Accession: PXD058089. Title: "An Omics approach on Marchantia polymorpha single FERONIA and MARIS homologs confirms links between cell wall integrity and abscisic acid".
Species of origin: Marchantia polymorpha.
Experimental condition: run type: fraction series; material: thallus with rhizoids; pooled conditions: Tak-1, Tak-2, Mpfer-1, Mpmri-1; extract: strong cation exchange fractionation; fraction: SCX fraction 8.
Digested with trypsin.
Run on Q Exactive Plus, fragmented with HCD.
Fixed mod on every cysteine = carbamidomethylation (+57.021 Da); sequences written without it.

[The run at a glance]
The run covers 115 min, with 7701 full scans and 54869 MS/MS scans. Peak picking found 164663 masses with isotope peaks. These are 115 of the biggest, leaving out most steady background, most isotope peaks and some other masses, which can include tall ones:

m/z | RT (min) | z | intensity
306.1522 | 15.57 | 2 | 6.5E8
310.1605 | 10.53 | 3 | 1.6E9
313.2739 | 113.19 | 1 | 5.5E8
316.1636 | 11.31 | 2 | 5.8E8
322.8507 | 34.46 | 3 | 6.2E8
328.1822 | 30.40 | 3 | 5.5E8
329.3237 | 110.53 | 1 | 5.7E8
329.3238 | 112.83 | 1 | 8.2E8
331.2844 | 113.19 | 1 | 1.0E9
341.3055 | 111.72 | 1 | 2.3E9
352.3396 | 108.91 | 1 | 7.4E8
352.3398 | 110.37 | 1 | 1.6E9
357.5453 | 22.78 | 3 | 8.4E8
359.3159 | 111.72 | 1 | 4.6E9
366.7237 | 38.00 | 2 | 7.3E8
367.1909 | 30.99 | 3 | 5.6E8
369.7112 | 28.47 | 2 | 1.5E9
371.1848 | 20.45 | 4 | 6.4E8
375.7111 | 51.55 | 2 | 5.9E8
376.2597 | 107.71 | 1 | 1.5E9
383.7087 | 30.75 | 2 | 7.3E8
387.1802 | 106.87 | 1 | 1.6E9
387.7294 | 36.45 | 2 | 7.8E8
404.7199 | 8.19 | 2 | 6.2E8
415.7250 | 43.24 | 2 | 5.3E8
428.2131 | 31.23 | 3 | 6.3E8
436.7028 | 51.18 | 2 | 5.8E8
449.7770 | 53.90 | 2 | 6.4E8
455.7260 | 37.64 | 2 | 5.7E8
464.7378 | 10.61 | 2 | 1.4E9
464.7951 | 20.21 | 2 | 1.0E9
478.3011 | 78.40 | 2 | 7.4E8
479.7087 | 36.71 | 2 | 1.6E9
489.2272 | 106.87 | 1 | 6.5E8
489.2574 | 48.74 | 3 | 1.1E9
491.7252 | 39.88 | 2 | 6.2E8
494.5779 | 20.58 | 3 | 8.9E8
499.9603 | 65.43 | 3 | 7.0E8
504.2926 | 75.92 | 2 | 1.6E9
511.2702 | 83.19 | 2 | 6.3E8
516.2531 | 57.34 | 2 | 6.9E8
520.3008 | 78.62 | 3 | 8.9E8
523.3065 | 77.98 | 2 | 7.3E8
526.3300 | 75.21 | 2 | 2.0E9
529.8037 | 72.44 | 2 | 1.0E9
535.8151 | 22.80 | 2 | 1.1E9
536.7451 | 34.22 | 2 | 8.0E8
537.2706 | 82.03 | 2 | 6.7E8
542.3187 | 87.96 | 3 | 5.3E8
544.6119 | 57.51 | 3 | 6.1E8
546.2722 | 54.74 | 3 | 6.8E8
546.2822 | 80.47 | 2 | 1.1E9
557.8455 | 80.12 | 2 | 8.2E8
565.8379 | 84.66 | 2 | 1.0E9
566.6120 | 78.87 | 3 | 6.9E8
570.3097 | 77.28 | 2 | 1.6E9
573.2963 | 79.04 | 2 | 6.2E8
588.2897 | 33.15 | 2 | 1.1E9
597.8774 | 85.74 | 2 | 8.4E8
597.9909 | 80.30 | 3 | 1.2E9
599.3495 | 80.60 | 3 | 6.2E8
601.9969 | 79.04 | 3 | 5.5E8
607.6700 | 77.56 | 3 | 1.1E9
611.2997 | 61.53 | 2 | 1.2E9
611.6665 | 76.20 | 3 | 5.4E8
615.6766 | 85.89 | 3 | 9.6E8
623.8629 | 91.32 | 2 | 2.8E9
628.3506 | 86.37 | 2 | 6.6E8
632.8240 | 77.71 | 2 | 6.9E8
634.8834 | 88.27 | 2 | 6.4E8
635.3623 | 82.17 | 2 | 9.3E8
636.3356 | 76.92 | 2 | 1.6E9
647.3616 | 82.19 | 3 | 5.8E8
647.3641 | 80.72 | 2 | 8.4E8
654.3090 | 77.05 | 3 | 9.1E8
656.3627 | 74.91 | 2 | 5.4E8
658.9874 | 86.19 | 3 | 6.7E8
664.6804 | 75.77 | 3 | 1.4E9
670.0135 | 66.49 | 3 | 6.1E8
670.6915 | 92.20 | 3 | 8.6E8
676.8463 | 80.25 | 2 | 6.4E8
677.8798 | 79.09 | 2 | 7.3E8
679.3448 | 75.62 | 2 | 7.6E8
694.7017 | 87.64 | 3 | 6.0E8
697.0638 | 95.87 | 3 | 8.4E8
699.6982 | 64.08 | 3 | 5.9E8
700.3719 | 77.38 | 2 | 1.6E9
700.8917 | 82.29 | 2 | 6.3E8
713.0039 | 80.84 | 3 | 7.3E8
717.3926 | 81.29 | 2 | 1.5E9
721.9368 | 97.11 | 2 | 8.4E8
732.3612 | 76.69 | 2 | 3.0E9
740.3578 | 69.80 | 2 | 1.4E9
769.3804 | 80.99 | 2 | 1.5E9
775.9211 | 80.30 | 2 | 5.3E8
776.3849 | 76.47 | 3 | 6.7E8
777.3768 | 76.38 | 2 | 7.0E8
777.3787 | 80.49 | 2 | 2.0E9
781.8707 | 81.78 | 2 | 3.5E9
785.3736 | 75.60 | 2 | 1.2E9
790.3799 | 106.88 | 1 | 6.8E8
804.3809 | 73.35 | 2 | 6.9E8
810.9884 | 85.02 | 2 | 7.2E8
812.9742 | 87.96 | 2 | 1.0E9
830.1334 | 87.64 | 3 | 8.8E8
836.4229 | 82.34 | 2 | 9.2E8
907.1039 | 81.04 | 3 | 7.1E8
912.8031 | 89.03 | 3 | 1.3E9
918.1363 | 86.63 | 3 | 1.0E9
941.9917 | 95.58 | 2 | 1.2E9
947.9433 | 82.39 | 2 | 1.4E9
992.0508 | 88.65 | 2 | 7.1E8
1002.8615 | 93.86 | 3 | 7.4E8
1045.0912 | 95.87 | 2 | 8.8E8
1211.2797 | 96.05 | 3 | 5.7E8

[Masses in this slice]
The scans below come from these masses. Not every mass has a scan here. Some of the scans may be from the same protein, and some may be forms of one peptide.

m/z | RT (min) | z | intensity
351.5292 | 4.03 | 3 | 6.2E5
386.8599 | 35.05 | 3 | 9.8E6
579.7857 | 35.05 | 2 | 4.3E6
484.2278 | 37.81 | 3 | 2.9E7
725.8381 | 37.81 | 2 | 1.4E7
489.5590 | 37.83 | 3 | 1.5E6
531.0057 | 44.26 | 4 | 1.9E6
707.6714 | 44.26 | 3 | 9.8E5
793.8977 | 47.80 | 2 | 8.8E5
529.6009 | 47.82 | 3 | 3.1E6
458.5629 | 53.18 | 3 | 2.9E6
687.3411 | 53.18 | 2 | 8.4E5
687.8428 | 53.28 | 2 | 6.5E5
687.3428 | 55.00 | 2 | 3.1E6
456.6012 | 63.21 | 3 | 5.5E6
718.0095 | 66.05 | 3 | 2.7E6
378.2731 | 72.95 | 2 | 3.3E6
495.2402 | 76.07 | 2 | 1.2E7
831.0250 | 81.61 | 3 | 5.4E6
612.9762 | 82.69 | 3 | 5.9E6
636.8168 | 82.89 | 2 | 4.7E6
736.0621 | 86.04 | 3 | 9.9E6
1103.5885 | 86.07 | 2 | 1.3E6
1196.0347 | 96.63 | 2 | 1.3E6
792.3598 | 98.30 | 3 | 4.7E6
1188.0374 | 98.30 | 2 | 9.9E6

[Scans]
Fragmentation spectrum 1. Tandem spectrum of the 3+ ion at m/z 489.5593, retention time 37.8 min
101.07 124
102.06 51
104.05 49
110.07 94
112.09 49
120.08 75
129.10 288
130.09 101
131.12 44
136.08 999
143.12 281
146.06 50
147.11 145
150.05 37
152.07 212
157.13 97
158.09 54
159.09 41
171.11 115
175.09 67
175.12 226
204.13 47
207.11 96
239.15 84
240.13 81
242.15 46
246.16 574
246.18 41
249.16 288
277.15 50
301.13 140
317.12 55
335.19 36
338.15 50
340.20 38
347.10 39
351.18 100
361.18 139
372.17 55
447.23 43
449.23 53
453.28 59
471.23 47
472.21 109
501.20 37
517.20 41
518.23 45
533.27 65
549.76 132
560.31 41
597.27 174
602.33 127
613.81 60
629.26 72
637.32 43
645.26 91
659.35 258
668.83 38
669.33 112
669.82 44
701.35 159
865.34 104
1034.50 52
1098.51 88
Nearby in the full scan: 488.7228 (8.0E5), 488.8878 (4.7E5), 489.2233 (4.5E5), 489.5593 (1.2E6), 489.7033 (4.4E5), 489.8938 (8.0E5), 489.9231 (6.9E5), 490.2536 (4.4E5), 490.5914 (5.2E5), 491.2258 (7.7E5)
Ion assignments: 136.08 (Y immonium), 246.16 (y2), 143.12 (int. GL-28), 659.35 (y6), 175.12 (y1), 361.18 (y3), 602.33 (y5), 101.07 (Q immonium), 171.11 (int. GL), 472.21 (y4-17), 865.34 (b7), 110.07 (H immonium), 645.26 (b5), 317.12 (b2), 158.09 (y1-17), 102.06 (E immonium), 112.09 (R-17 immonium), 471.23 (y4-18), 242.15 (int. LQ), 517.20 (b4)
Best match: YH[Oxidation]AEQYGLQDAR [long shot]
Protein: ubiquitinyl hydrolase 1 (AXG93_2334s1170, A0A176W5H6), if the peptide is right

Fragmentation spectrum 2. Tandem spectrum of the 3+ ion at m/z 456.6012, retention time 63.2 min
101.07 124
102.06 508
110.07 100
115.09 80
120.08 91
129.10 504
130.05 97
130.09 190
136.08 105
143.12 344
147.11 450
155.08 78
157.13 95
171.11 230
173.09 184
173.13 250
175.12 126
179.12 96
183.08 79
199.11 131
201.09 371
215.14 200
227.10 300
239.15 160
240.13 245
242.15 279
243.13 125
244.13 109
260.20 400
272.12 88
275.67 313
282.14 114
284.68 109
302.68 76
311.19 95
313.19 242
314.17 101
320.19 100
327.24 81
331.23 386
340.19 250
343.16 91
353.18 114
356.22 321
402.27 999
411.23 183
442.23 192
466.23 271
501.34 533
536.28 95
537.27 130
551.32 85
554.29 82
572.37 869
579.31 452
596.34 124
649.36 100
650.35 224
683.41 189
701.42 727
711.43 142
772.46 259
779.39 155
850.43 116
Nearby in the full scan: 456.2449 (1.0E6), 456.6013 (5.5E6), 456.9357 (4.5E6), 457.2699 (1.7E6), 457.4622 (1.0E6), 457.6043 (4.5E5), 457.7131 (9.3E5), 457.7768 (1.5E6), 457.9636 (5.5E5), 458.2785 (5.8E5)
Ion assignments: 402.27 (y4), 572.37 (y6), 701.42 (y7), 501.34 (y5), 102.06 (E immonium), 129.10 (y1-18), 579.31 (b5-17), 147.11 (y1), 260.20 (y2), 331.23 (y3), 201.09 (int. AE), 143.12 (int. AV-28), 227.10 (int. PE), 242.15 (int. AVA), 466.23 (b4-17), 772.46 (y8), 340.19 (int. PEL), 240.13 (b2-17), 313.19 (int. AVAA), 171.11 (int. AV), 650.35 (b6-17), 215.14 (int. EL-28), 130.09 (y1-17), 683.41 (y7-18), 173.09 (int. AE-28), 411.23 (int. PELA), 239.15 (b2-18), 779.39 (b7-17), 199.11 (int. PE-28), 243.13 (int. EL), 101.07 (a1), 596.34 (b5), 850.43 (b8-17), 314.17 (int. ELA), 649.36 (b6-18), 120.08 (b2-18(2+)), 272.12 (int. AEA), 183.08 (int. AE-18)
Best match: QKPELAEAVAAIK [near certain]
Protein: Translation initiation factor eIF2B subunit alpha (Mp_1g27840, A0AAF6AV13)

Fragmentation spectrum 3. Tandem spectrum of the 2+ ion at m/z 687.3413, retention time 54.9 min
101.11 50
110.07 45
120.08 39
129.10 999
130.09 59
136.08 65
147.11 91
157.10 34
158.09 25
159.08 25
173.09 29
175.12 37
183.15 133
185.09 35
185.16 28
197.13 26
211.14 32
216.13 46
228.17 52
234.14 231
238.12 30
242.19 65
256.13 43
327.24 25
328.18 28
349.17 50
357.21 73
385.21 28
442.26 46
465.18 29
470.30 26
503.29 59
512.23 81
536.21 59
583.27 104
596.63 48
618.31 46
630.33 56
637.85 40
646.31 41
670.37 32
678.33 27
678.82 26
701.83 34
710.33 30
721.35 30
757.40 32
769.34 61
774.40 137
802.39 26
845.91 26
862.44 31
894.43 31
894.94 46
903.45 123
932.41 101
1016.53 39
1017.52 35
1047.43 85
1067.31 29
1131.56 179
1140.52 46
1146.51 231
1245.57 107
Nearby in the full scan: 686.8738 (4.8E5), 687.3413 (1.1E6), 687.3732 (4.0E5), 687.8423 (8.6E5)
Ion assignments: 129.10 (y1-18), 1146.51 (y9), 234.14 (y2), 1245.57 (y10), 583.27 (y5), 932.41 (y7), 147.11 (y1), 1047.43 (y8), 512.23 (y4), 136.08 (Y immonium), 769.34 (y6), 536.21 (int. DYWA), 130.09 (y1-17), 228.17 (b2), 349.17 (y3), 101.11 (a1), 1140.52 (b9), 442.26 (b4), 216.13 (y2-18), 211.14 (b2-17), 862.44 (b7), 465.18 (int. DYW), 678.33 (precursor-18(2+)), 678.82 (precursor-17(2+)), 327.24 (b3)
Best match: KVVDYWAYDSK [near certain]
Protein: ubiquitinyl hydrolase 1 (AXG93_2334s1170, A0A176W5H6)

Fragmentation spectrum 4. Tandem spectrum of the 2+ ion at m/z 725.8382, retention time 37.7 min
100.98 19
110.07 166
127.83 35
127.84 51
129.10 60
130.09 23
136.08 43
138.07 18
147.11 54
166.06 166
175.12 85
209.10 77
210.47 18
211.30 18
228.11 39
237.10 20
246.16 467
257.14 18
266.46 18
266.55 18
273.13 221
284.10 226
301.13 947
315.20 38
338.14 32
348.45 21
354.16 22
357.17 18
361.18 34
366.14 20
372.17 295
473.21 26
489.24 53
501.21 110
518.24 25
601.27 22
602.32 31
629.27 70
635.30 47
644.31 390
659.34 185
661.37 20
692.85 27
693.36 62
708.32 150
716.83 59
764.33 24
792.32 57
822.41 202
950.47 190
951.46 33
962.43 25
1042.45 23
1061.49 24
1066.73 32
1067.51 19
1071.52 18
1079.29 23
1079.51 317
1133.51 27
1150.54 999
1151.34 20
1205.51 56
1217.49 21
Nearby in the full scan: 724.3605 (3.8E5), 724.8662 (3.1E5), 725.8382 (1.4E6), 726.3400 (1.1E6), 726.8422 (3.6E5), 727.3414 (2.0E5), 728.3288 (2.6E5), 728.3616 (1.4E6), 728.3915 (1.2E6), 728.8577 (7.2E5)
Ion assignments: 1150.54 (y10), 301.13 (b2), 246.16 (y2), 644.31 (y11(2+)), 1079.51 (y9), 372.17 (b3), 273.13 (a2), 822.41 (y7), 950.47 (y8), 659.34 (y6), 110.07 (H immonium), 501.21 (b4), 175.12 (y1), 209.10 (int. HA), 629.27 (b5), 716.83 (precursor-18(2+)), 792.32 (b6), 1205.51 (b10), 489.24 (y4), 635.30 (y11-18(2+)), 136.08 (Y immonium), 361.18 (y3), 338.14 (int. HAE), 473.21 (b8-17(2+)), 962.43 (b8), 764.33 (a6), 1061.49 (y9-18), 601.27 (a5), 354.16 (b3-18), 357.17 (int. LQD)
Best match: YHAEQYGLQDAR [near certain]
Protein: ubiquitinyl hydrolase 1 (AXG93_2334s1170, A0A176W5H6)

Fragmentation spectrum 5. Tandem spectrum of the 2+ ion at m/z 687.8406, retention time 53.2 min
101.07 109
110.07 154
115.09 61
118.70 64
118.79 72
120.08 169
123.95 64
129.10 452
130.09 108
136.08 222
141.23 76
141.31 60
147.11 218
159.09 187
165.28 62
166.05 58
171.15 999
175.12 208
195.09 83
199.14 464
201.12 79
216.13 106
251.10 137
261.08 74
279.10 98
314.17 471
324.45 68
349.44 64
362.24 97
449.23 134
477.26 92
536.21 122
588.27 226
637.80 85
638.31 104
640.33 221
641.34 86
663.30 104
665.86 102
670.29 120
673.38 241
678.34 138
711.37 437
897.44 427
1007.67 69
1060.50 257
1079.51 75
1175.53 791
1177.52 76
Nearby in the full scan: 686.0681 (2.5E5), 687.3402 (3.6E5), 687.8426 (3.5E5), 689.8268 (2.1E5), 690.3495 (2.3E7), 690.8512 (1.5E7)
Ion assignments: 171.15 (a2), 1175.53 (y9), 314.17 (b3), 199.14 (b2), 129.10 (y1-18), 711.37 (y6), 897.44 (y7), 1060.50 (y8), 588.27 (y9(2+)), 136.08 (Y immonium), 640.33 (y5), 147.11 (y1), 159.09 (W immonium), 678.34 (precursor-18(2+)), 251.10 (int. DY-28), 449.23 (y7(2+)), 536.21 (int. DYWA), 130.09 (y1-17), 216.13 (int. SK), 279.10 (int. DY), 362.24 (y3), 477.26 (y4), 637.80 (y10(2+))
Best match: VVDYWAYDSKK at M+1 [near certain]
Protein: ubiquitinyl hydrolase 1 (AXG93_2334s1170, A0A176W5H6)

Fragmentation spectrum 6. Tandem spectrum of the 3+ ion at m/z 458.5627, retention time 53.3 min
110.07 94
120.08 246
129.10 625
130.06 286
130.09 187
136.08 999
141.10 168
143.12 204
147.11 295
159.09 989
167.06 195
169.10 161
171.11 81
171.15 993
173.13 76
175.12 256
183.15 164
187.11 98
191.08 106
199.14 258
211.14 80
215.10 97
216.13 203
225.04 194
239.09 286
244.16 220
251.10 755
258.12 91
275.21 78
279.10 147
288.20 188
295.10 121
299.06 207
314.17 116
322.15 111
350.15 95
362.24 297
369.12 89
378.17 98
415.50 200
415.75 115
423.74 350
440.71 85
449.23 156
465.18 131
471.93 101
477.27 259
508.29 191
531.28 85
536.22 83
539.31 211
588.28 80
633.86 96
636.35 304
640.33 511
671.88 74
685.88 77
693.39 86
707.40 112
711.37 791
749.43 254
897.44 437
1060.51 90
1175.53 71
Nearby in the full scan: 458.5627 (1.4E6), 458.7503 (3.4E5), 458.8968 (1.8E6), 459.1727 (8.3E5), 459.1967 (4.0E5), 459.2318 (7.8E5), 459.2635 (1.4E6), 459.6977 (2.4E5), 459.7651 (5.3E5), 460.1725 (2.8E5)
Ion assignments: 136.08 (Y immonium), 171.15 (a2), 159.09 (W immonium), 711.37 (y6), 251.10 (int. DY-28), 129.10 (y1-18), 640.33 (y5), 897.44 (y7), 362.24 (y3), 147.11 (y1), 477.27 (y4), 199.14 (b2), 216.13 (int. SK), 130.09 (y1-17), 449.23 (y7(2+)), 279.10 (int. DY), 465.18 (int. DYW), 314.17 (b3), 187.11 (int. VD-28), 378.17 (int. VDY), 215.10 (int. VD), 258.12 (int. WA), 1060.51 (y8), 440.71 (y7-17(2+)), 588.28 (y9(2+)), 275.21 (y2), 1175.53 (y9)
Best match: VVDYWAYDSKK [near certain]
Protein: ubiquitinyl hydrolase 1 (AXG93_2334s1170, A0A176W5H6)

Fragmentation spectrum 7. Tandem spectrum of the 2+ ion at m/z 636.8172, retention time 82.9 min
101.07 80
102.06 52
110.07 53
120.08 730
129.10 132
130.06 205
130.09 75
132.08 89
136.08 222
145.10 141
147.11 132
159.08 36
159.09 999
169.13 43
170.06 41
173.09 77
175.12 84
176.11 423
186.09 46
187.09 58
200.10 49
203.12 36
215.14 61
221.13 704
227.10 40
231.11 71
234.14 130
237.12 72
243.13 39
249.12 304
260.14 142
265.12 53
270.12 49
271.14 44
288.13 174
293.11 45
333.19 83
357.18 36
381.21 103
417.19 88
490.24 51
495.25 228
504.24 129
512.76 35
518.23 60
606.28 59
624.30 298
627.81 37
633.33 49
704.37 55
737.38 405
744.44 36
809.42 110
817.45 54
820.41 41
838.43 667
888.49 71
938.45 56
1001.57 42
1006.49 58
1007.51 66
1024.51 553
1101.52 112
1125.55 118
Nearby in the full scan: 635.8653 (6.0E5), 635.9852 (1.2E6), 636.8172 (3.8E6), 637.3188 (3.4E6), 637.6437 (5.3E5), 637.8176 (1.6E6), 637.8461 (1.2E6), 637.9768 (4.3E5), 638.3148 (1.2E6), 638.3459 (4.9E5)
Ion assignments: 159.09 (W immonium), 120.08 (F immonium), 221.13 (a2), 838.43 (y7), 1024.51 (y8), 737.38 (y6), 249.12 (b2), 624.30 (y5), 495.25 (y4), 288.13 (int. TW), 260.14 (int. TW-28), 129.10 (y1-18), 147.11 (y1), 234.14 (y2), 504.24 (y8-17(2+)), 1125.55 (y9), 381.21 (y3), 417.19 (b3-18), 130.09 (y1-17), 231.11 (b2-18), 215.14 (int. TI), 518.23 (b4-18), 606.28 (y5-18), 1006.49 (y8-18), 102.06 (E immonium), 270.12 (int. TW-18), 820.41 (y7-18), 243.13 (int. IE), 627.81 (precursor-18(2+)), 357.18 (int. IEN), 512.76 (y8(2+))
Best match: FTWTIENFSK [near certain]
Protein: ubiquitinyl hydrolase 1 (AXG93_2334s1170, A0A176W5H6)

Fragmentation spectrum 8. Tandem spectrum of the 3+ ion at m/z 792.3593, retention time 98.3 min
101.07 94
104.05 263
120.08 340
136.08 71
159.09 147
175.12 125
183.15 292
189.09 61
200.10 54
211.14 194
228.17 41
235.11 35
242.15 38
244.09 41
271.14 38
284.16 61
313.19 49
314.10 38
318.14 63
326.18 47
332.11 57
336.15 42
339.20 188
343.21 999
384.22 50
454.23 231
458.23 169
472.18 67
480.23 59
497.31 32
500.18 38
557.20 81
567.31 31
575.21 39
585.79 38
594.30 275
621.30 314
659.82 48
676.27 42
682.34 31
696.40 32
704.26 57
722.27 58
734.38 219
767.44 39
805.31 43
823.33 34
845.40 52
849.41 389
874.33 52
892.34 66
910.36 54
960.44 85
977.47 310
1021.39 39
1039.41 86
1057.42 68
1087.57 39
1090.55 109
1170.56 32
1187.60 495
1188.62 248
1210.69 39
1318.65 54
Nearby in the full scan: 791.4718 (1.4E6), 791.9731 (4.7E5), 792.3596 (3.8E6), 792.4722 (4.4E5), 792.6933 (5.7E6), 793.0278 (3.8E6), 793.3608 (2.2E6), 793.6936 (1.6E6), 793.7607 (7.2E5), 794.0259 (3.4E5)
Ion assignments: 343.21 (y3), 1187.60 (y10), 849.41 (y7), 120.08 (F immonium), 621.30 (y5), 977.47 (y8), 183.15 (int. PL-28), 594.30 (y10(2+)), 104.05 (M immonium), 454.23 (int. PLQD), 734.38 (y6), 211.14 (int. PL), 339.20 (int. PLQ), 458.23 (y4), 159.09 (W immonium), 175.12 (y1), 1090.55 (y9), 101.07 (Q immonium), 1039.41 (b9-18), 960.44 (y8-17), 557.20 (b5-18), 136.08 (Y immonium), 1057.42 (b9), 892.34 (b8-18), 318.14 (int. FTS-18), 189.09 (a2), 480.23 (y8-18(2+)), 722.27 (b6), 704.26 (b6-18), 332.11 (b3), 1318.65 (y11), 910.36 (b8), 659.82 (y11(2+)), 326.18 (y3-17), 805.31 (b7-18), 336.15 (int. FTS), 575.21 (b5), 585.79 (y10-17(2+)), 500.18 (b4-18), 242.15 (int. LQ), 314.10 (b3-18), 235.11 (int. SF), 823.33 (b7), 567.31 (int. PLQDL)
Best match: ESDWGFTSFMPLQDLYDPAR [near certain]
Protein: ubiquitinyl hydrolase 1 (AXG93_2334s1170, A0A176W5H6)

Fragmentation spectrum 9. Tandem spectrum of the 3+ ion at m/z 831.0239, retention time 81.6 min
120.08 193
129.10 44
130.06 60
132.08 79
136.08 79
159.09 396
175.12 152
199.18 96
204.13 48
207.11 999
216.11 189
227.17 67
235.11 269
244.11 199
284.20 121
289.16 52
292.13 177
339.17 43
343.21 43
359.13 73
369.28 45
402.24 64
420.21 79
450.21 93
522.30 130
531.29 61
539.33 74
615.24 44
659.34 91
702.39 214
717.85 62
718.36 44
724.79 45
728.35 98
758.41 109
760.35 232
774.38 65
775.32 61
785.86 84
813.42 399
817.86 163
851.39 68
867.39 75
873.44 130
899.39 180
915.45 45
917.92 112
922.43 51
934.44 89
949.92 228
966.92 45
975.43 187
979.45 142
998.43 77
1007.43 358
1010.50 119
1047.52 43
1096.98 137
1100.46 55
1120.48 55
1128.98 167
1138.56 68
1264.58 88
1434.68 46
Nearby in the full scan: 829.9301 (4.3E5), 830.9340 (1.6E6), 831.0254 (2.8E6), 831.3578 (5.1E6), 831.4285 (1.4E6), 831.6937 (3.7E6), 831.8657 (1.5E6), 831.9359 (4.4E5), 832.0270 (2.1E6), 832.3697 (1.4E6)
Ion assignments: 207.11 (a2), 159.09 (W immonium), 1007.43 (y16(2+)), 235.11 (b2), 760.35 (y12(2+)), 949.92 (y15(2+)), 244.11 (int. GW), 120.08 (F immonium), 216.11 (int. GW-28), 975.43 (y16-64(2+)), 899.39 (y14(2+)), 292.13 (b3), 1128.98 (y18(2+)), 817.86 (y13(2+)), 175.12 (y1), 1096.98 (y18-64(2+)), 873.44 (y7), 1010.50 (y8), 917.92 (y15-64(2+)), 758.41 (y6), 728.35 (y12-64(2+)), 659.34 (y5), 785.86 (y13-64(2+)), 136.08 (Y immonium), 998.43 (y16-18(2+)), 867.39 (y14-64(2+)), 359.13 (int. GWD), 1138.56 (y9), 402.24 (y3), 531.29 (y4), 1100.46 (y17(2+)), 289.16 (y2)
Best match: SFGWDTYDSFM[Oxidation]QHDVQELNR [near certain]
Protein: ubiquitinyl hydrolase 1 (AXG93_2334s1170, A0A176W5H6)
Probable second peptide in the scan: ILGLGDLGAGGM[Oxidation]GISEGK, 2+, precursor 830.93. Ions: 204.13 (y2), 227.17 (b2), 284.20 (b3), 420.21 (y4), 851.39 (y9), 922.43 (y10), 979.45 (y11), 1264.58 (y14), 1434.68 (y16)

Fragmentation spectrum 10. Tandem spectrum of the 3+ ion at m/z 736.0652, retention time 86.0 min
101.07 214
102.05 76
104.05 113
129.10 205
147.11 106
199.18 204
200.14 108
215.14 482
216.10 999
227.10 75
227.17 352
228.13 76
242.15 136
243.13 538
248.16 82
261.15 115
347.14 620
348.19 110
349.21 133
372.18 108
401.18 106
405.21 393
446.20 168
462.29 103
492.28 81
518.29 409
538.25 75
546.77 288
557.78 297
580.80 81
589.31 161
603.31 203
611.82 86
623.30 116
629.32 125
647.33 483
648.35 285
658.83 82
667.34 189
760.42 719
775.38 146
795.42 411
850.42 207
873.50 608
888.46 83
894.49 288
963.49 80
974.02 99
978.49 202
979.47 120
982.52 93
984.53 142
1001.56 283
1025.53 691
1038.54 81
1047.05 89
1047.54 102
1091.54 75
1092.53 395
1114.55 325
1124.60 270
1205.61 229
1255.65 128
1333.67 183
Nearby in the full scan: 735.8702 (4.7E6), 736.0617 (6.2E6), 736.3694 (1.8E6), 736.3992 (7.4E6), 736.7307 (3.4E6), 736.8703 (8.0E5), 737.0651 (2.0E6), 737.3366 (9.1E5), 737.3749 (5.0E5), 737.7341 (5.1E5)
Ion assignments: 760.42 (y7), 873.50 (y8), 243.13 (b2), 647.33 (y6), 215.14 (a2), 518.29 (y5), 1092.53 (b9), 405.21 (y4), 227.17 (int. IL), 546.77 (b9(2+)), 1001.56 (y9), 1205.61 (b10), 101.07 (Q immonium), 129.10 (y1-18), 199.18 (int. IL-28), 603.31 (b10(2+)), 978.49 (b8), 667.34 (b11(2+)), 1333.67 (b11), 984.53 (y9-17), 242.15 (int. LQ), 629.32 (y6-18), 261.15 (y2), 348.19 (y3), 372.18 (b3), 200.14 (int. NL-28), 147.11 (y1), 974.02 (y17-17(2+)), 982.52 (y17(2+)), 1047.05 (y18(2+)), 658.83 (b11-17(2+)), 492.28 (y9-18(2+)), 1038.54 (y18-17(2+)), 102.05 (E immonium), 228.13 (int. NL), 538.25 (b9-17(2+))
Best match: IEELDHLQNLQILELGSNK [near certain]
Protein: Protein phosphatase 1 regulatory subunit 7 (AXG93_2145s1130, A0A176VYD3)
Probable second peptide in the scan: TNMVMVFGEITTK, 2+, precursor 735.87. Ions: 216.10 (b2), 248.16 (y2), 347.14 (b3), 349.21 (y3), 446.20 (b4), 462.29 (y4), 648.35 (y6), 795.42 (y7), 894.49 (y8), 1025.53 (y9), 1124.60 (y10)

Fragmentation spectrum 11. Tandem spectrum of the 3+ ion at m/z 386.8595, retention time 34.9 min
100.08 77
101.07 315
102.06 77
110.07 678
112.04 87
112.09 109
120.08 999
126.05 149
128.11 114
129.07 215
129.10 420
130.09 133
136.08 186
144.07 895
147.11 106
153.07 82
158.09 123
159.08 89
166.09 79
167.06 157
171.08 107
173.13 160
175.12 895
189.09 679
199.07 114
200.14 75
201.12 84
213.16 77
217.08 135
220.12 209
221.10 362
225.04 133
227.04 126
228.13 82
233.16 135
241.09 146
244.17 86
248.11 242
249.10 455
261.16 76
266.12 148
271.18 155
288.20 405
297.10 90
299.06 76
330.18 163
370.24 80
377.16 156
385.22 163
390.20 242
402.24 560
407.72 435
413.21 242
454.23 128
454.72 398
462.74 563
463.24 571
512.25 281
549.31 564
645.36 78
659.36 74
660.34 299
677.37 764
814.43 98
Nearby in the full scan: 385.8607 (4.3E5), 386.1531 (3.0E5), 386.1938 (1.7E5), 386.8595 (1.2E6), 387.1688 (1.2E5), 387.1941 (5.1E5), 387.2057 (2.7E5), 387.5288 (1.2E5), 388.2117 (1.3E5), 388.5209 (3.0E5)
Ion assignments: 120.08 (F immonium), 175.12 (y1), 677.37 (y5), 189.09 (a2), 110.07 (H immonium), 463.24 (y7-17(2+)), 549.31 (y4), 402.24 (y3), 407.72 (y6(2+)), 288.20 (y2), 101.07 (Q immonium), 660.34 (y5-17), 385.22 (y3-17), 271.18 (y2-17), 266.12 (int. QH), 217.08 (b2), 158.09 (y1-17), 199.07 (b2-18), 112.09 (R-17 immonium), 814.43 (y6), 228.13 (int. NL), 200.14 (int. NL-28)
Best match: DTQHQFNLR [near certain]
Protein: ubiquitinyl hydrolase 1 (AXG93_2334s1170, A0A176W5H6)

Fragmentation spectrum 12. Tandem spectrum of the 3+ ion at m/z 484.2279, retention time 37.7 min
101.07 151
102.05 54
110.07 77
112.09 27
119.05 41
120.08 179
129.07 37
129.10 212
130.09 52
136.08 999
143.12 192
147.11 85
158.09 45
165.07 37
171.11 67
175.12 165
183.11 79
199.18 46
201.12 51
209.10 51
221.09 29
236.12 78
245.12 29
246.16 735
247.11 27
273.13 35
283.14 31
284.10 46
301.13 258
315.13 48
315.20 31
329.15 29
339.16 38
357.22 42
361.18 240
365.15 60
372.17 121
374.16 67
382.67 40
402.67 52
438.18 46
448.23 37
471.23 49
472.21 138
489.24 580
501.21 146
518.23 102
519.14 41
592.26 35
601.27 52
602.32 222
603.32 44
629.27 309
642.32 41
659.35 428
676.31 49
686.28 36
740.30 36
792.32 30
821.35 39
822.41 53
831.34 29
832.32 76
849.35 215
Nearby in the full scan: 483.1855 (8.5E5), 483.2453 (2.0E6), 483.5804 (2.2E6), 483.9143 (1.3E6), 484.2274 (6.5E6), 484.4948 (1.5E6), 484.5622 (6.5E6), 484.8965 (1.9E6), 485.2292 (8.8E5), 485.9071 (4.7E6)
The same neutral mass as scan 4, in a different charge state and at about the same time. The peaks in common include scan 4's b5, b6, y1, y2, y3, y4, y6 and y7.
Ion assignments: 136.08 (Y immonium), 246.16 (y2), 489.24 (y4), 659.35 (y6), 629.27 (b5), 301.13 (b2), 361.18 (y3), 602.32 (y5), 849.35 (b7), 143.12 (int. GL-28), 175.12 (y1), 101.07 (Q immonium), 501.21 (b4), 472.21 (y4-17), 372.17 (b3), 236.12 (y4-18(2+)), 110.07 (H immonium), 832.32 (b7-17), 171.11 (int. GL), 102.05 (E immonium), 822.41 (y7), 601.27 (a5), 209.10 (int. HA), 471.23 (y4-18), 315.13 (b5(2+)), 158.09 (y1-17), 642.32 (y6-17), 821.35 (a7), 273.13 (a2), 792.32 (b6), 831.34 (b7-18), 329.15 (int. AEQ), 221.09 (int. YG), 245.12 (y4(2+)), 112.09 (R-17 immonium)
Best match: YHAEQYGLQDAR [near certain]
Protein: ubiquitinyl hydrolase 1 (AXG93_2334s1170, A0A176W5H6)

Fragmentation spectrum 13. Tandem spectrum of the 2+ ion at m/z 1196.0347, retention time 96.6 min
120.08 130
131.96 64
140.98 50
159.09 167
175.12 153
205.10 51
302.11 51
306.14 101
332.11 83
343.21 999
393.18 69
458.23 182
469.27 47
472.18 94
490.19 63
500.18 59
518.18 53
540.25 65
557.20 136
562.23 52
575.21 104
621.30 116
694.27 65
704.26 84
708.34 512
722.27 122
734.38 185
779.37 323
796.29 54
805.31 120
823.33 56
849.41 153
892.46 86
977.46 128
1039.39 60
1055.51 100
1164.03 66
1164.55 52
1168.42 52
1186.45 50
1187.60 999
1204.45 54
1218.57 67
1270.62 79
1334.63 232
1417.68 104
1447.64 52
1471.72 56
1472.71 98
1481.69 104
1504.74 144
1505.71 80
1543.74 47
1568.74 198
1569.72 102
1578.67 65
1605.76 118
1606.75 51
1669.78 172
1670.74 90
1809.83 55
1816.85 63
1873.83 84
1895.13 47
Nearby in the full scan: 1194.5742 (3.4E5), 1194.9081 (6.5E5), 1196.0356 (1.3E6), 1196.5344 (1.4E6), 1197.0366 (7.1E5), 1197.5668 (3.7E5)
Against scan 8, the neutral mass is about 16.00 Da heavier. The peaks in common include scan 8's y1, y3, y4, y5, y6, y7, y8 and y10. Shifted by that mass: scan 8's y11 to 1334.63.
Ion assignments: 1187.60 (y10), 343.21 (y3), 1334.63 (y11), 1568.74 (y13), 734.38 (y6), 458.23 (y4), 1669.78 (y14), 159.09 (W immonium), 175.12 (y1), 849.41 (y7), 1504.74 (y13-64), 557.20 (b5-18), 120.08 (F immonium), 977.46 (y8), 722.27 (b6), 805.31 (b7-18), 621.30 (y5), 1481.69 (y12), 575.21 (b5), 306.14 (int. GFT), 704.26 (b6-18), 332.11 (b3), 1164.03 (precursor-64(2+)), 490.19 (a4), 1816.85 (y15), 500.18 (b4-18), 823.33 (b7), 1204.45 (b10), 518.18 (b4), 302.11 (int. DW), 205.10 (int. GF), 1186.45 (b10-18)
Best match: ESDWGFTSFM[Oxidation]PLQDLYDPAR [near certain]
Protein: ubiquitinyl hydrolase 1 (AXG93_2334s1170, A0A176W5H6)

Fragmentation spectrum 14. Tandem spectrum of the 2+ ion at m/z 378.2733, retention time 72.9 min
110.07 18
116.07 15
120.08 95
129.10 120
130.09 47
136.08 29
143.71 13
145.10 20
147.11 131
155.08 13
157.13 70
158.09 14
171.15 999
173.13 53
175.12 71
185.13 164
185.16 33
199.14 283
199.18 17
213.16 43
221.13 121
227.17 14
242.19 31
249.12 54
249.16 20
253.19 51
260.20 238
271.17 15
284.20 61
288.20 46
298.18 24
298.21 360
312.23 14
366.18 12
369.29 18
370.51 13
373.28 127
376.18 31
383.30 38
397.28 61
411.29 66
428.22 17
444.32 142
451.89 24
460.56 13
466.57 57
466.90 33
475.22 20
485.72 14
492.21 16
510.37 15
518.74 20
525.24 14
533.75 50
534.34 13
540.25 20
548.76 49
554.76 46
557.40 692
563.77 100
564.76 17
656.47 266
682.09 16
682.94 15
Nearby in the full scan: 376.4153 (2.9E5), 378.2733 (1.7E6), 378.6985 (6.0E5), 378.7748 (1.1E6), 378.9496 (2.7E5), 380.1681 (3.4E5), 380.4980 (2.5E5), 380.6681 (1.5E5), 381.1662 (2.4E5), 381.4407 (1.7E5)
Ion assignments: 171.15 (a2), 557.40 (y5), 298.21 (int. LAL), 199.14 (b2), 656.47 (y6), 260.20 (y2), 185.13 (int. LA), 444.32 (y4), 147.11 (y1), 373.28 (y3), 129.10 (y1-18), 157.13 (int. LA-28), 411.29 (int. LALL), 284.20 (int. VLA), 397.28 (int. VLAL), 130.09 (y1-17), 213.16 (int. VL), 185.16 (int. VL-28), 242.19 (y2-18), 199.18 (int. LL-28), 312.23 (b3), 227.17 (int. LL)
Best match: VVLALLK [very likely]
Protein: Translation initiation factor eIF2B subunit alpha (Mp_1g27840, A0AAF6AV13)

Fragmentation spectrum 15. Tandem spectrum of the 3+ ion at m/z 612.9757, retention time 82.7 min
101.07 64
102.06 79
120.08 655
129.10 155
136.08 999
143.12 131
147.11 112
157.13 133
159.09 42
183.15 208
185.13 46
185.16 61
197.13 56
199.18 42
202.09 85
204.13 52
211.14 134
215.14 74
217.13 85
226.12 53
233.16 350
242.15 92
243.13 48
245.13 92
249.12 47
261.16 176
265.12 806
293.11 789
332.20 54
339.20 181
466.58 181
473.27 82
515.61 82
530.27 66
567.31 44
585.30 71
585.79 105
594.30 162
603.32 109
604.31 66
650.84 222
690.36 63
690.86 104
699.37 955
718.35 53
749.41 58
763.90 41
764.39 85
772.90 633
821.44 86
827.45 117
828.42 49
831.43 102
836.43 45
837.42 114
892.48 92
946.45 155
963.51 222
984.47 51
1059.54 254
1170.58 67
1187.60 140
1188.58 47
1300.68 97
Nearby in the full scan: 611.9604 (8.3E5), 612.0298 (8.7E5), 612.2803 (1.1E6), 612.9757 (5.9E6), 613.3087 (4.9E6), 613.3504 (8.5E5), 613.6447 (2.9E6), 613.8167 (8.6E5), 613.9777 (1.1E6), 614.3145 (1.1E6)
Ion assignments: 136.08 (Y immonium), 699.37 (y12(2+)), 265.12 (a2), 293.11 (b2), 120.08 (F immonium), 772.90 (y13(2+)), 1059.54 (y9), 650.84 (y11(2+)), 183.15 (int. PL-28), 339.20 (int. PLQ), 466.58 (y12(3+)), 594.30 (y10(2+)), 129.10 (y1-18), 946.45 (y8), 1187.60 (y10), 211.14 (int. PL), 837.42 (y14(2+)), 147.11 (y1), 603.32 (y5), 585.79 (y10-17(2+)), 690.86 (y12-17(2+)), 831.43 (y7), 1300.68 (y11), 242.15 (int. LQ), 245.13 (int. FP), 217.13 (int. FP-28), 764.39 (y13-17(2+)), 515.61 (y13(3+)), 102.06 (E immonium), 1170.58 (y10-17), 530.27 (y9(2+)), 101.07 (Q immonium), 690.36 (y12-18(2+)), 718.35 (y6), 204.13 (y2), 828.42 (y14-18(2+)), 567.31 (int. PLQLD), 763.90 (y13-18(2+))
Best match: YEFPLQLDLDRENGK [near certain]
Protein: ubiquitinyl hydrolase 1 (AXG93_2334s1170, A0A176W5H6)
Probable second peptide in the scan: FLAAGDEFLIK, 2+, precursor 612.34. Ions: 261.16 (b2), 332.20 (b3), 821.44 (y7), 892.48 (y8), 963.51 (y9)

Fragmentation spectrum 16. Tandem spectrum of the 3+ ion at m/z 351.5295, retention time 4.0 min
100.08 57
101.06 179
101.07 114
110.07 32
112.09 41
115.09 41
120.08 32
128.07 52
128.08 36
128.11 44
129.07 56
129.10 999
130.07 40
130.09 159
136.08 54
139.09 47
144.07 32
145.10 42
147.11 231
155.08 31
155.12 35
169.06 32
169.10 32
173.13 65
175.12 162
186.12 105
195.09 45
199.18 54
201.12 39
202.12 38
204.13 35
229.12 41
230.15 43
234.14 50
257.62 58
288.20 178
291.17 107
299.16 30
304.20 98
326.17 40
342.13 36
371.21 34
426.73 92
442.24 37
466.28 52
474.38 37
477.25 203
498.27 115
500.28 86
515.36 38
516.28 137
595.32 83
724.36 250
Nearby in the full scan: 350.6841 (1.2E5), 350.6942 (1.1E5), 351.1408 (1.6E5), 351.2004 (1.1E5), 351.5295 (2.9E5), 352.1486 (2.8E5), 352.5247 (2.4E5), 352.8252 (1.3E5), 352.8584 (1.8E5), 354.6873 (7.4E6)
Ion assignments: 724.36 (y5), 477.25 (y7(2+)), 175.12 (y1), 426.73 (y6(2+)), 595.32 (y4), 173.13 (a2), 136.08 (Y immonium), 466.28 (y3), 112.09 (R-17 immonium), 201.12 (b2)
Best match: VTKEEYKR [near certain]
Protein: ubiquitinyl hydrolase 1 (AXG93_2334s1170, A0A176W5H6)

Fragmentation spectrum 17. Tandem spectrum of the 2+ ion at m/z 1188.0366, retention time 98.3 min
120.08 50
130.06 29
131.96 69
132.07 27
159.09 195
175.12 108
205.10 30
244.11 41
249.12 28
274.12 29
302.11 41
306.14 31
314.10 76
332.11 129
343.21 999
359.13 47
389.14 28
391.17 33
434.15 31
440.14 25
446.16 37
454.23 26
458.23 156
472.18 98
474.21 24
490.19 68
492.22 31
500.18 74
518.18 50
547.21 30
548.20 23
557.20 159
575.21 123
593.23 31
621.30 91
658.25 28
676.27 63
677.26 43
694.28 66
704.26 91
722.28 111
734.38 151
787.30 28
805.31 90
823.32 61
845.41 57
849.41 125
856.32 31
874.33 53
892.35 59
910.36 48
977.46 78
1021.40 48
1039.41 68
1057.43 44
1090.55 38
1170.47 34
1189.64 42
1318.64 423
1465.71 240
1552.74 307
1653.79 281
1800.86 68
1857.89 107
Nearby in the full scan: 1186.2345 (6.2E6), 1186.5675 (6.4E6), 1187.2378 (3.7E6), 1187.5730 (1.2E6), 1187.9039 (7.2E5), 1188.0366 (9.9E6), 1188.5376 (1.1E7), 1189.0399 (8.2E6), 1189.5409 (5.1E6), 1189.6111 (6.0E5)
Same neutral mass as scan 8, in a different charge state and at about the same time. The peaks in common include that scan's y3, y4, y5, y6, y7, y8, y9 and y11.
Ion assignments: 343.21 (y3), 1318.64 (y11), 1552.74 (y13), 1653.79 (y14), 1465.71 (y12), 159.09 (W immonium), 557.20 (b5-18), 458.23 (y4), 734.38 (y6), 332.11 (b3), 849.41 (y7), 575.21 (b5), 722.28 (b6), 175.12 (y1), 1857.89 (y16), 621.30 (y5), 704.26 (b6-18), 805.31 (b7-18), 977.46 (y8), 314.10 (b3-18), 500.18 (b4-18), 1039.41 (b9-18), 490.19 (a4), 1800.86 (y15), 694.28 (a6), 823.32 (b7), 892.35 (b8-18), 120.08 (F immonium), 518.18 (b4), 910.36 (b8), 359.13 (int. DWG), 1057.43 (b9), 244.11 (int. WG), 302.11 (int. DW), 1090.55 (y9), 446.16 (int. SDWG), 391.17 (int. WGF), 306.14 (int. GFT), 492.22 (int. WGFT), 547.21 (a5), 205.10 (int. GF), 274.12 (int. DW-28), 389.14 (int. SDW), 249.12 (int. FT), 454.23 (int. PLQD)
Best match: ESDWGFTSFMPLQDLYDPAR [near certain]
Protein: ubiquitinyl hydrolase 1 (AXG93_2334s1170, A0A176W5H6)

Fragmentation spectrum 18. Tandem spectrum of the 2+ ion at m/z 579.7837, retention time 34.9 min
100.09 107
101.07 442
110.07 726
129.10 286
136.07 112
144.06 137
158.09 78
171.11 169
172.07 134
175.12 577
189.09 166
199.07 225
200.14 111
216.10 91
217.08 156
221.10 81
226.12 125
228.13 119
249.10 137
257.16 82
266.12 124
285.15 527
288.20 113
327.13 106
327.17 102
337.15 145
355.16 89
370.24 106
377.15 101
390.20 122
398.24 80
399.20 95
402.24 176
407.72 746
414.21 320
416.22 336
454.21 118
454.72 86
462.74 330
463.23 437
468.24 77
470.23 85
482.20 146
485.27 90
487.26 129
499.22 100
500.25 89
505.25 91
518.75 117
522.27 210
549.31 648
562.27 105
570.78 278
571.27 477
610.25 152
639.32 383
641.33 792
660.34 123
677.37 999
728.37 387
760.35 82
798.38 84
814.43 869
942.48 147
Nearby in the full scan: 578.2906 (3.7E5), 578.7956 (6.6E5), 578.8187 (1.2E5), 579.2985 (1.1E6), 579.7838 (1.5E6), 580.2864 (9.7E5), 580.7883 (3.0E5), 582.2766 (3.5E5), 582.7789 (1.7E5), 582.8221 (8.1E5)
The same neutral mass as scan 11, in a different charge state and at about the same time. Recurring here: that scan's b2, y1, y2, y3, y4, y5, y6 and y6(2+).
Ion assignments: 677.37 (y5), 814.43 (y6), 407.72 (y6(2+)), 110.07 (H immonium), 549.31 (y4), 175.12 (y1), 571.27 (precursor-17(2+)), 101.07 (Q immonium), 463.23 (y7-17(2+)), 570.78 (precursor-18(2+)), 199.07 (b2-18), 522.27 (y8(2+)), 402.24 (y3), 189.09 (a2), 217.08 (b2), 610.25 (b5), 942.48 (y7), 482.20 (b4), 266.12 (int. QH), 660.34 (y5-17), 228.13 (int. NL), 454.21 (a4), 288.20 (y2), 200.14 (int. NL-28), 327.13 (b3-18), 158.09 (y1-17)
Best match: DTQHQFNLR [near certain]
Protein: ubiquitinyl hydrolase 1 (AXG93_2334s1170, A0A176W5H6)

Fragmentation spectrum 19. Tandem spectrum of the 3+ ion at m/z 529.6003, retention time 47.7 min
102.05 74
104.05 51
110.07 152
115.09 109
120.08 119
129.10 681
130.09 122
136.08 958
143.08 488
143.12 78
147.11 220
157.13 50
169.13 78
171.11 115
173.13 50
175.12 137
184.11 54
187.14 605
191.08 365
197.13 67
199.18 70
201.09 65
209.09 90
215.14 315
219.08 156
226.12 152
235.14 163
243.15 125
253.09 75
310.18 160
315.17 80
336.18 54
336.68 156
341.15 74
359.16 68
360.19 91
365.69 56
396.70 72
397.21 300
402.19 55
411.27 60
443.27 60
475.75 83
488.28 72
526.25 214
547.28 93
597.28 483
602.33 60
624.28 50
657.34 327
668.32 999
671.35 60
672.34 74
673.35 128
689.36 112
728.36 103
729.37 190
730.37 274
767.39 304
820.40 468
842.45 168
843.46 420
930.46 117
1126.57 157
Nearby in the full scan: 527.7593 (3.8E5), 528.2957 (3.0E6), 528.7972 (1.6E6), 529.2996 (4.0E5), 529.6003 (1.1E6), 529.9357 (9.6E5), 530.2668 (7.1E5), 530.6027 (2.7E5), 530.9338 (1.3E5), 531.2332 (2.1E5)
Ion assignments: 668.32 (y6), 136.08 (Y immonium), 129.10 (y1-18), 143.08 (int. AA), 597.28 (y5), 820.40 (b7), 191.08 (a2), 657.34 (b6), 767.39 (y7), 397.21 (y3), 147.11 (y1), 526.25 (y4), 310.18 (y2), 1126.57 (y10), 219.08 (b2), 243.15 (int. NK), 130.09 (y1-17), 930.46 (y8), 171.11 (int. VA), 115.09 (int. AA-28), 360.19 (int. PVY), 169.13 (int. PV-28), 143.12 (int. VA-28), 102.05 (E immonium), 488.28 (int. KPVY), 359.16 (int. AAES), 197.13 (int. PV), 201.09 (int. AE), 402.19 (b7-17(2+)), 104.05 (M immonium)
Best match: SMNKPVYVAAESYK [near certain]
Protein: Translation initiation factor eIF2B subunit alpha (Mp_1g27840, A0AAF6AV13)

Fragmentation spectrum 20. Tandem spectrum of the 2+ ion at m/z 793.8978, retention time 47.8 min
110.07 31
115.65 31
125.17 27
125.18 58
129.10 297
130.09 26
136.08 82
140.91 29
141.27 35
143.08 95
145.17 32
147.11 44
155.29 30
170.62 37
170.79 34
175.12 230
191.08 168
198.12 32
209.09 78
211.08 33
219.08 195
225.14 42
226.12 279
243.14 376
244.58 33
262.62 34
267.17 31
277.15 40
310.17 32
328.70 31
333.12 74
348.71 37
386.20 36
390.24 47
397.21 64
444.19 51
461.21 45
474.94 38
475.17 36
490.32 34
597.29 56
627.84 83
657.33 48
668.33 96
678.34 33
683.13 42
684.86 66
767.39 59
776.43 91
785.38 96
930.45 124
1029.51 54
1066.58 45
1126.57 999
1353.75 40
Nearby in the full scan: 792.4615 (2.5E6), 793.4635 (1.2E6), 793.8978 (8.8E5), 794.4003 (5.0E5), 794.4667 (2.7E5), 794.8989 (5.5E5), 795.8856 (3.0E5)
The same neutral mass as scan 19, at another charge and at about the same time. The peaks in common include scan 19's y1, y2, y3, y5, y6, y7, y8 and y10.
Ion assignments: 1126.57 (y10), 243.14 (int. NK), 129.10 (y1-18), 219.08 (b2), 191.08 (a2), 930.45 (y8), 785.38 (precursor-17(2+)), 668.33 (y6), 143.08 (int. AA), 627.84 (y11(2+)), 136.08 (Y immonium), 333.12 (b3), 684.86 (y12(2+)), 397.21 (y3), 767.39 (y7), 597.29 (y5), 1029.51 (y9), 444.19 (b4-17), 657.33 (b6), 461.21 (b4), 147.11 (y1), 310.17 (y2), 130.09 (y1-17)
Best match: SMNKPVYVAAESYK [near certain]
Protein: Translation initiation factor eIF2B subunit alpha (Mp_1g27840, A0AAF6AV13)

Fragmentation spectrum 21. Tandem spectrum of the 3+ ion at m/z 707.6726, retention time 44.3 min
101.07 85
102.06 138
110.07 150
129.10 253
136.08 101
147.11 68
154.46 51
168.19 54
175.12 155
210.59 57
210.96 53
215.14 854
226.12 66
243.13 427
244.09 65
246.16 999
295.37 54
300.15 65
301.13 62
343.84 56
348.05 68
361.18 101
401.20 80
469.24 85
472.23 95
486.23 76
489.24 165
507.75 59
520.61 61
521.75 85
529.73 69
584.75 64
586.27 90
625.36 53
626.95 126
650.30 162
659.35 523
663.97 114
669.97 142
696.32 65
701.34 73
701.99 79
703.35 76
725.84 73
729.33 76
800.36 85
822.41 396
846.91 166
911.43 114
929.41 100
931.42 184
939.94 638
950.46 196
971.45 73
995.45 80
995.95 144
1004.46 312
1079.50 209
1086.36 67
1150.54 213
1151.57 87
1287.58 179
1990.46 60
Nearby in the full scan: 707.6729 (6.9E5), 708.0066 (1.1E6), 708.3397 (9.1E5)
Compared with scan 12, this peptide measures about 670.33 Da heavier. Shared peaks include scan 12's y1, y2, y3, y4, y6 and y7. Shifted by that mass, divided by the ion's charge: scan 12's b2 to 971.45 (b8 here), b5(2+) to 650.30 (b11(2+) here).
Ion assignments: 246.16 (y2), 215.14 (a2), 939.94 (y16(2+)), 659.35 (y6), 243.13 (b2), 822.41 (y7), 1004.46 (y17(2+)), 1150.54 (y10), 1079.50 (y9), 950.46 (y8), 931.42 (y16-17(2+)), 1287.58 (y11), 846.91 (y14(2+)), 489.24 (y4), 650.30 (b11(2+)), 175.12 (y1), 110.07 (H immonium), 995.95 (y17-17(2+)), 669.97 (y17(3+)), 102.06 (E immonium), 911.43 (y15(2+)), 136.08 (Y immonium), 361.18 (y3), 929.41 (b16-18(2+)), 586.27 (b10(2+)), 521.75 (b9(2+)), 101.07 (Q immonium), 995.45 (y17-18(2+)), 701.99 (precursor-17(3+)), 486.23 (b8(2+)), 725.84 (y12(2+)), 971.45 (b8), 244.09 (int. EN), 300.15 (b3), 301.13 (int. YH)
Best match: LEGENKYHAEQYGLQDAR [near certain]
Protein: ubiquitinyl hydrolase 1 (AXG93_2334s1170, A0A176W5H6)

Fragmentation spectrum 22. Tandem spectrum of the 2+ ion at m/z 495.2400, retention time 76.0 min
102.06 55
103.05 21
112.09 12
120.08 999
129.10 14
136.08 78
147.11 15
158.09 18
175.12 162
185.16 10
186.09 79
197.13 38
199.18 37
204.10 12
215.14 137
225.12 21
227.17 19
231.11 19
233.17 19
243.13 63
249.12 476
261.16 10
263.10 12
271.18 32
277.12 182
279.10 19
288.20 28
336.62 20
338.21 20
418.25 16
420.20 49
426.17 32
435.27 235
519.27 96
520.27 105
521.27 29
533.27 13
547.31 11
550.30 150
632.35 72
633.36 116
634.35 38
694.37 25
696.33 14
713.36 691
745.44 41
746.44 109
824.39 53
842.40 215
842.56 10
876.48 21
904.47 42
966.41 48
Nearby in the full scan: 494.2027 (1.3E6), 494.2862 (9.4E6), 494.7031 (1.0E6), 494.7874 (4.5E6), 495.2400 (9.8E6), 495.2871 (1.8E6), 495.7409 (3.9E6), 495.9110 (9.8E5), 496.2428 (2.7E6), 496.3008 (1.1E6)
Ion assignments: 120.08 (F immonium), 713.36 (y5), 249.12 (a2), 435.27 (y3), 842.40 (y6), 277.12 (b2), 175.12 (y1), 550.30 (y4), 136.08 (Y immonium), 102.06 (E immonium), 824.39 (y6-18), 271.18 (y2-17), 426.17 (int. YDF), 288.20 (y2), 233.17 (int. FI-28), 279.10 (int. YD), 158.09 (y1-17), 696.33 (y5-17), 533.27 (y4-17), 263.10 (int. DF), 112.09 (R-17 immonium), 261.16 (int. FI)
Best match: FEYDFIR [near certain]
Protein: ubiquitinyl hydrolase 1 (AXG93_2334s1170, A0A176W5H6)
Probable second peptide in the scan: ELLLVNMR, 2+, precursor 494.29. Ions: 243.13 (b2), 420.20 (y3), 519.27 (y4), 632.35 (y5), 745.44 (y6)

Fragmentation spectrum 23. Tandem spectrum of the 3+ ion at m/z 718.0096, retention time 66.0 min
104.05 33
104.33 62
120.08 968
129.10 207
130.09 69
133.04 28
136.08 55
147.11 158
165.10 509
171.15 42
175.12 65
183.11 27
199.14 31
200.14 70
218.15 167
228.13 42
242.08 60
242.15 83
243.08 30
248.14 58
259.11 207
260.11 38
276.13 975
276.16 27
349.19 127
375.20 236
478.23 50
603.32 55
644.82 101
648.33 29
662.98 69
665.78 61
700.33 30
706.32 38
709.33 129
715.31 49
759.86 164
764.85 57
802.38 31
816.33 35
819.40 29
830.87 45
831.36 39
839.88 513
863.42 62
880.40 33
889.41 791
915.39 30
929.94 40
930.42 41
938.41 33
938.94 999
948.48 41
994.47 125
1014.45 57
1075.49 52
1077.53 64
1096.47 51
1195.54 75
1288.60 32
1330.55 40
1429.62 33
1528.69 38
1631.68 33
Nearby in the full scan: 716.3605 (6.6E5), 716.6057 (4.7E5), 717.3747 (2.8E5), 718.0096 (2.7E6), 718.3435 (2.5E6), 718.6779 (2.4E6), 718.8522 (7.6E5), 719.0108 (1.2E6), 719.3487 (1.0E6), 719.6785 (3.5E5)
Ion assignments: 938.94 (y17(2+)), 276.13 (b2), 120.08 (F immonium), 889.41 (y16(2+)), 839.88 (y15(2+)), 375.20 (b3), 129.10 (y1-18), 259.11 (b2-17), 218.15 (y2), 759.86 (y14(2+)), 147.11 (y1), 709.33 (y13(2+)), 349.19 (y3), 644.82 (y12(2+)), 200.14 (y2-18), 130.09 (y1-17), 863.42 (y8), 248.14 (a2), 1075.49 (y10), 478.23 (y4), 830.87 (y15-18(2+)), 171.15 (int. VV-28), 228.13 (int. QV), 930.42 (y17-17(2+)), 929.94 (y17-18(2+)), 831.36 (y15-17(2+)), 260.11 (int. VC), 104.05 (M immonium), 880.40 (y16-18(2+)), 199.14 (int. VV), 700.33 (y13-18(2+)), 648.33 (y6), 133.04 (C(cam) immonium)
Best match: FQVVCTEGRPDNTGLEMAK [near certain]
Protein: Translation initiation factor eIF2B subunit alpha (Mp_1g27840, A0AAF6AV13)

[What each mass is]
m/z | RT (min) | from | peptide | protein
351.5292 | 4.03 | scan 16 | VTKEEYKR | ubiquitinyl hydrolase 1 (A0A176W5H6)
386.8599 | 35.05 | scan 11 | DTQHQFNLR | ubiquitinyl hydrolase 1 (A0A176W5H6)
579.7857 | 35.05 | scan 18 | DTQHQFNLR | ubiquitinyl hydrolase 1 (A0A176W5H6)
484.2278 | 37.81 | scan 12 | YHAEQYGLQDAR | ubiquitinyl hydrolase 1 (A0A176W5H6)
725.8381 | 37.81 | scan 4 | YHAEQYGLQDAR | ubiquitinyl hydrolase 1 (A0A176W5H6)
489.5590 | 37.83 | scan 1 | YH[Oxidation]AEQYGLQDAR (only a guess) | ubiquitinyl hydrolase 1 (A0A176W5H6), if the peptide is right
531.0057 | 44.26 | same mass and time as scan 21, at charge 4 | LEGENKYHAEQYGLQDAR | ubiquitinyl hydrolase 1 (A0A176W5H6)
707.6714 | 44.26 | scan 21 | LEGENKYHAEQYGLQDAR | ubiquitinyl hydrolase 1 (A0A176W5H6)
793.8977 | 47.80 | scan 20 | SMNKPVYVAAESYK | Translation initiation factor eIF2B subunit alpha (A0AAF6AV13)
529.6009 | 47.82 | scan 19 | SMNKPVYVAAESYK | Translation initiation factor eIF2B subunit alpha (A0AAF6AV13)
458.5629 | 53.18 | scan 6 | VVDYWAYDSKK | ubiquitinyl hydrolase 1 (A0A176W5H6)
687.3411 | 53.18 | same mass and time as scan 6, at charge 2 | VVDYWAYDSKK | ubiquitinyl hydrolase 1 (A0A176W5H6)
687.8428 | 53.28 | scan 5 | VVDYWAYDSKK at M+1 | ubiquitinyl hydrolase 1 (A0A176W5H6)
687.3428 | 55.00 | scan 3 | KVVDYWAYDSK | ubiquitinyl hydrolase 1 (A0A176W5H6)
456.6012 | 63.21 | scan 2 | QKPELAEAVAAIK | Translation initiation factor eIF2B subunit alpha (A0AAF6AV13)
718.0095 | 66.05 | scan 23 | FQVVCTEGRPDNTGLEMAK | Translation initiation factor eIF2B subunit alpha (A0AAF6AV13)
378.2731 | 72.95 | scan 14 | VVLALLK | Translation initiation factor eIF2B subunit alpha (A0AAF6AV13)
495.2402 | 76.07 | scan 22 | FEYDFIR | ubiquitinyl hydrolase 1 (A0A176W5H6)
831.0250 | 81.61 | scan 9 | SFGWDTYDSFM[Oxidation]QHDVQELNR | ubiquitinyl hydrolase 1 (A0A176W5H6)
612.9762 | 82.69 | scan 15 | YEFPLQLDLDRENGK | ubiquitinyl hydrolase 1 (A0A176W5H6)
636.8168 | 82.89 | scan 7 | FTWTIENFSK | ubiquitinyl hydrolase 1 (A0A176W5H6)
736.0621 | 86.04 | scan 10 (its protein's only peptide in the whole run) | IEELDHLQNLQILELGSNK | Protein phosphatase 1 regulatory subunit 7 (A0A176VYD3) (rests on one peptide)
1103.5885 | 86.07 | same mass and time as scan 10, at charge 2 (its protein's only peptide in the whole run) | IEELDHLQNLQILELGSNK | Protein phosphatase 1 regulatory subunit 7 (A0A176VYD3) (rests on one peptide)
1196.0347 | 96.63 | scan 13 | ESDWGFTSFM[Oxidation]PLQDLYDPAR | ubiquitinyl hydrolase 1 (A0A176W5H6)
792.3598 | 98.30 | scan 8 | ESDWGFTSFMPLQDLYDPAR | ubiquitinyl hydrolase 1 (A0A176W5H6)
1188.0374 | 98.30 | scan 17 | ESDWGFTSFMPLQDLYDPAR | ubiquitinyl hydrolase 1 (A0A176W5H6)

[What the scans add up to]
- Scans 2, 14, 19, 20 and 23: 4 peptides of Translation initiation factor eIF2B subunit alpha (Mp_1g27840, A0AAF6AV13). These scans cover residues 110-122, 229-235, 244-262 and 317-330 of its 399 residues.
- Scans 3, 4, 5, 6, 7, 8, 9, 11, 12, 13, 15, 16, 17, 18, 21 and 22: 11 peptides of ubiquitinyl hydrolase 1 (AXG93_2334s1170, A0A176W5H6). These scans cover residues 69-78, 149-177, 195-206, 280-299, 371-388, 407-413, 423-437 and 483-490 of its 1131 residues. Scan 1 may belong here too.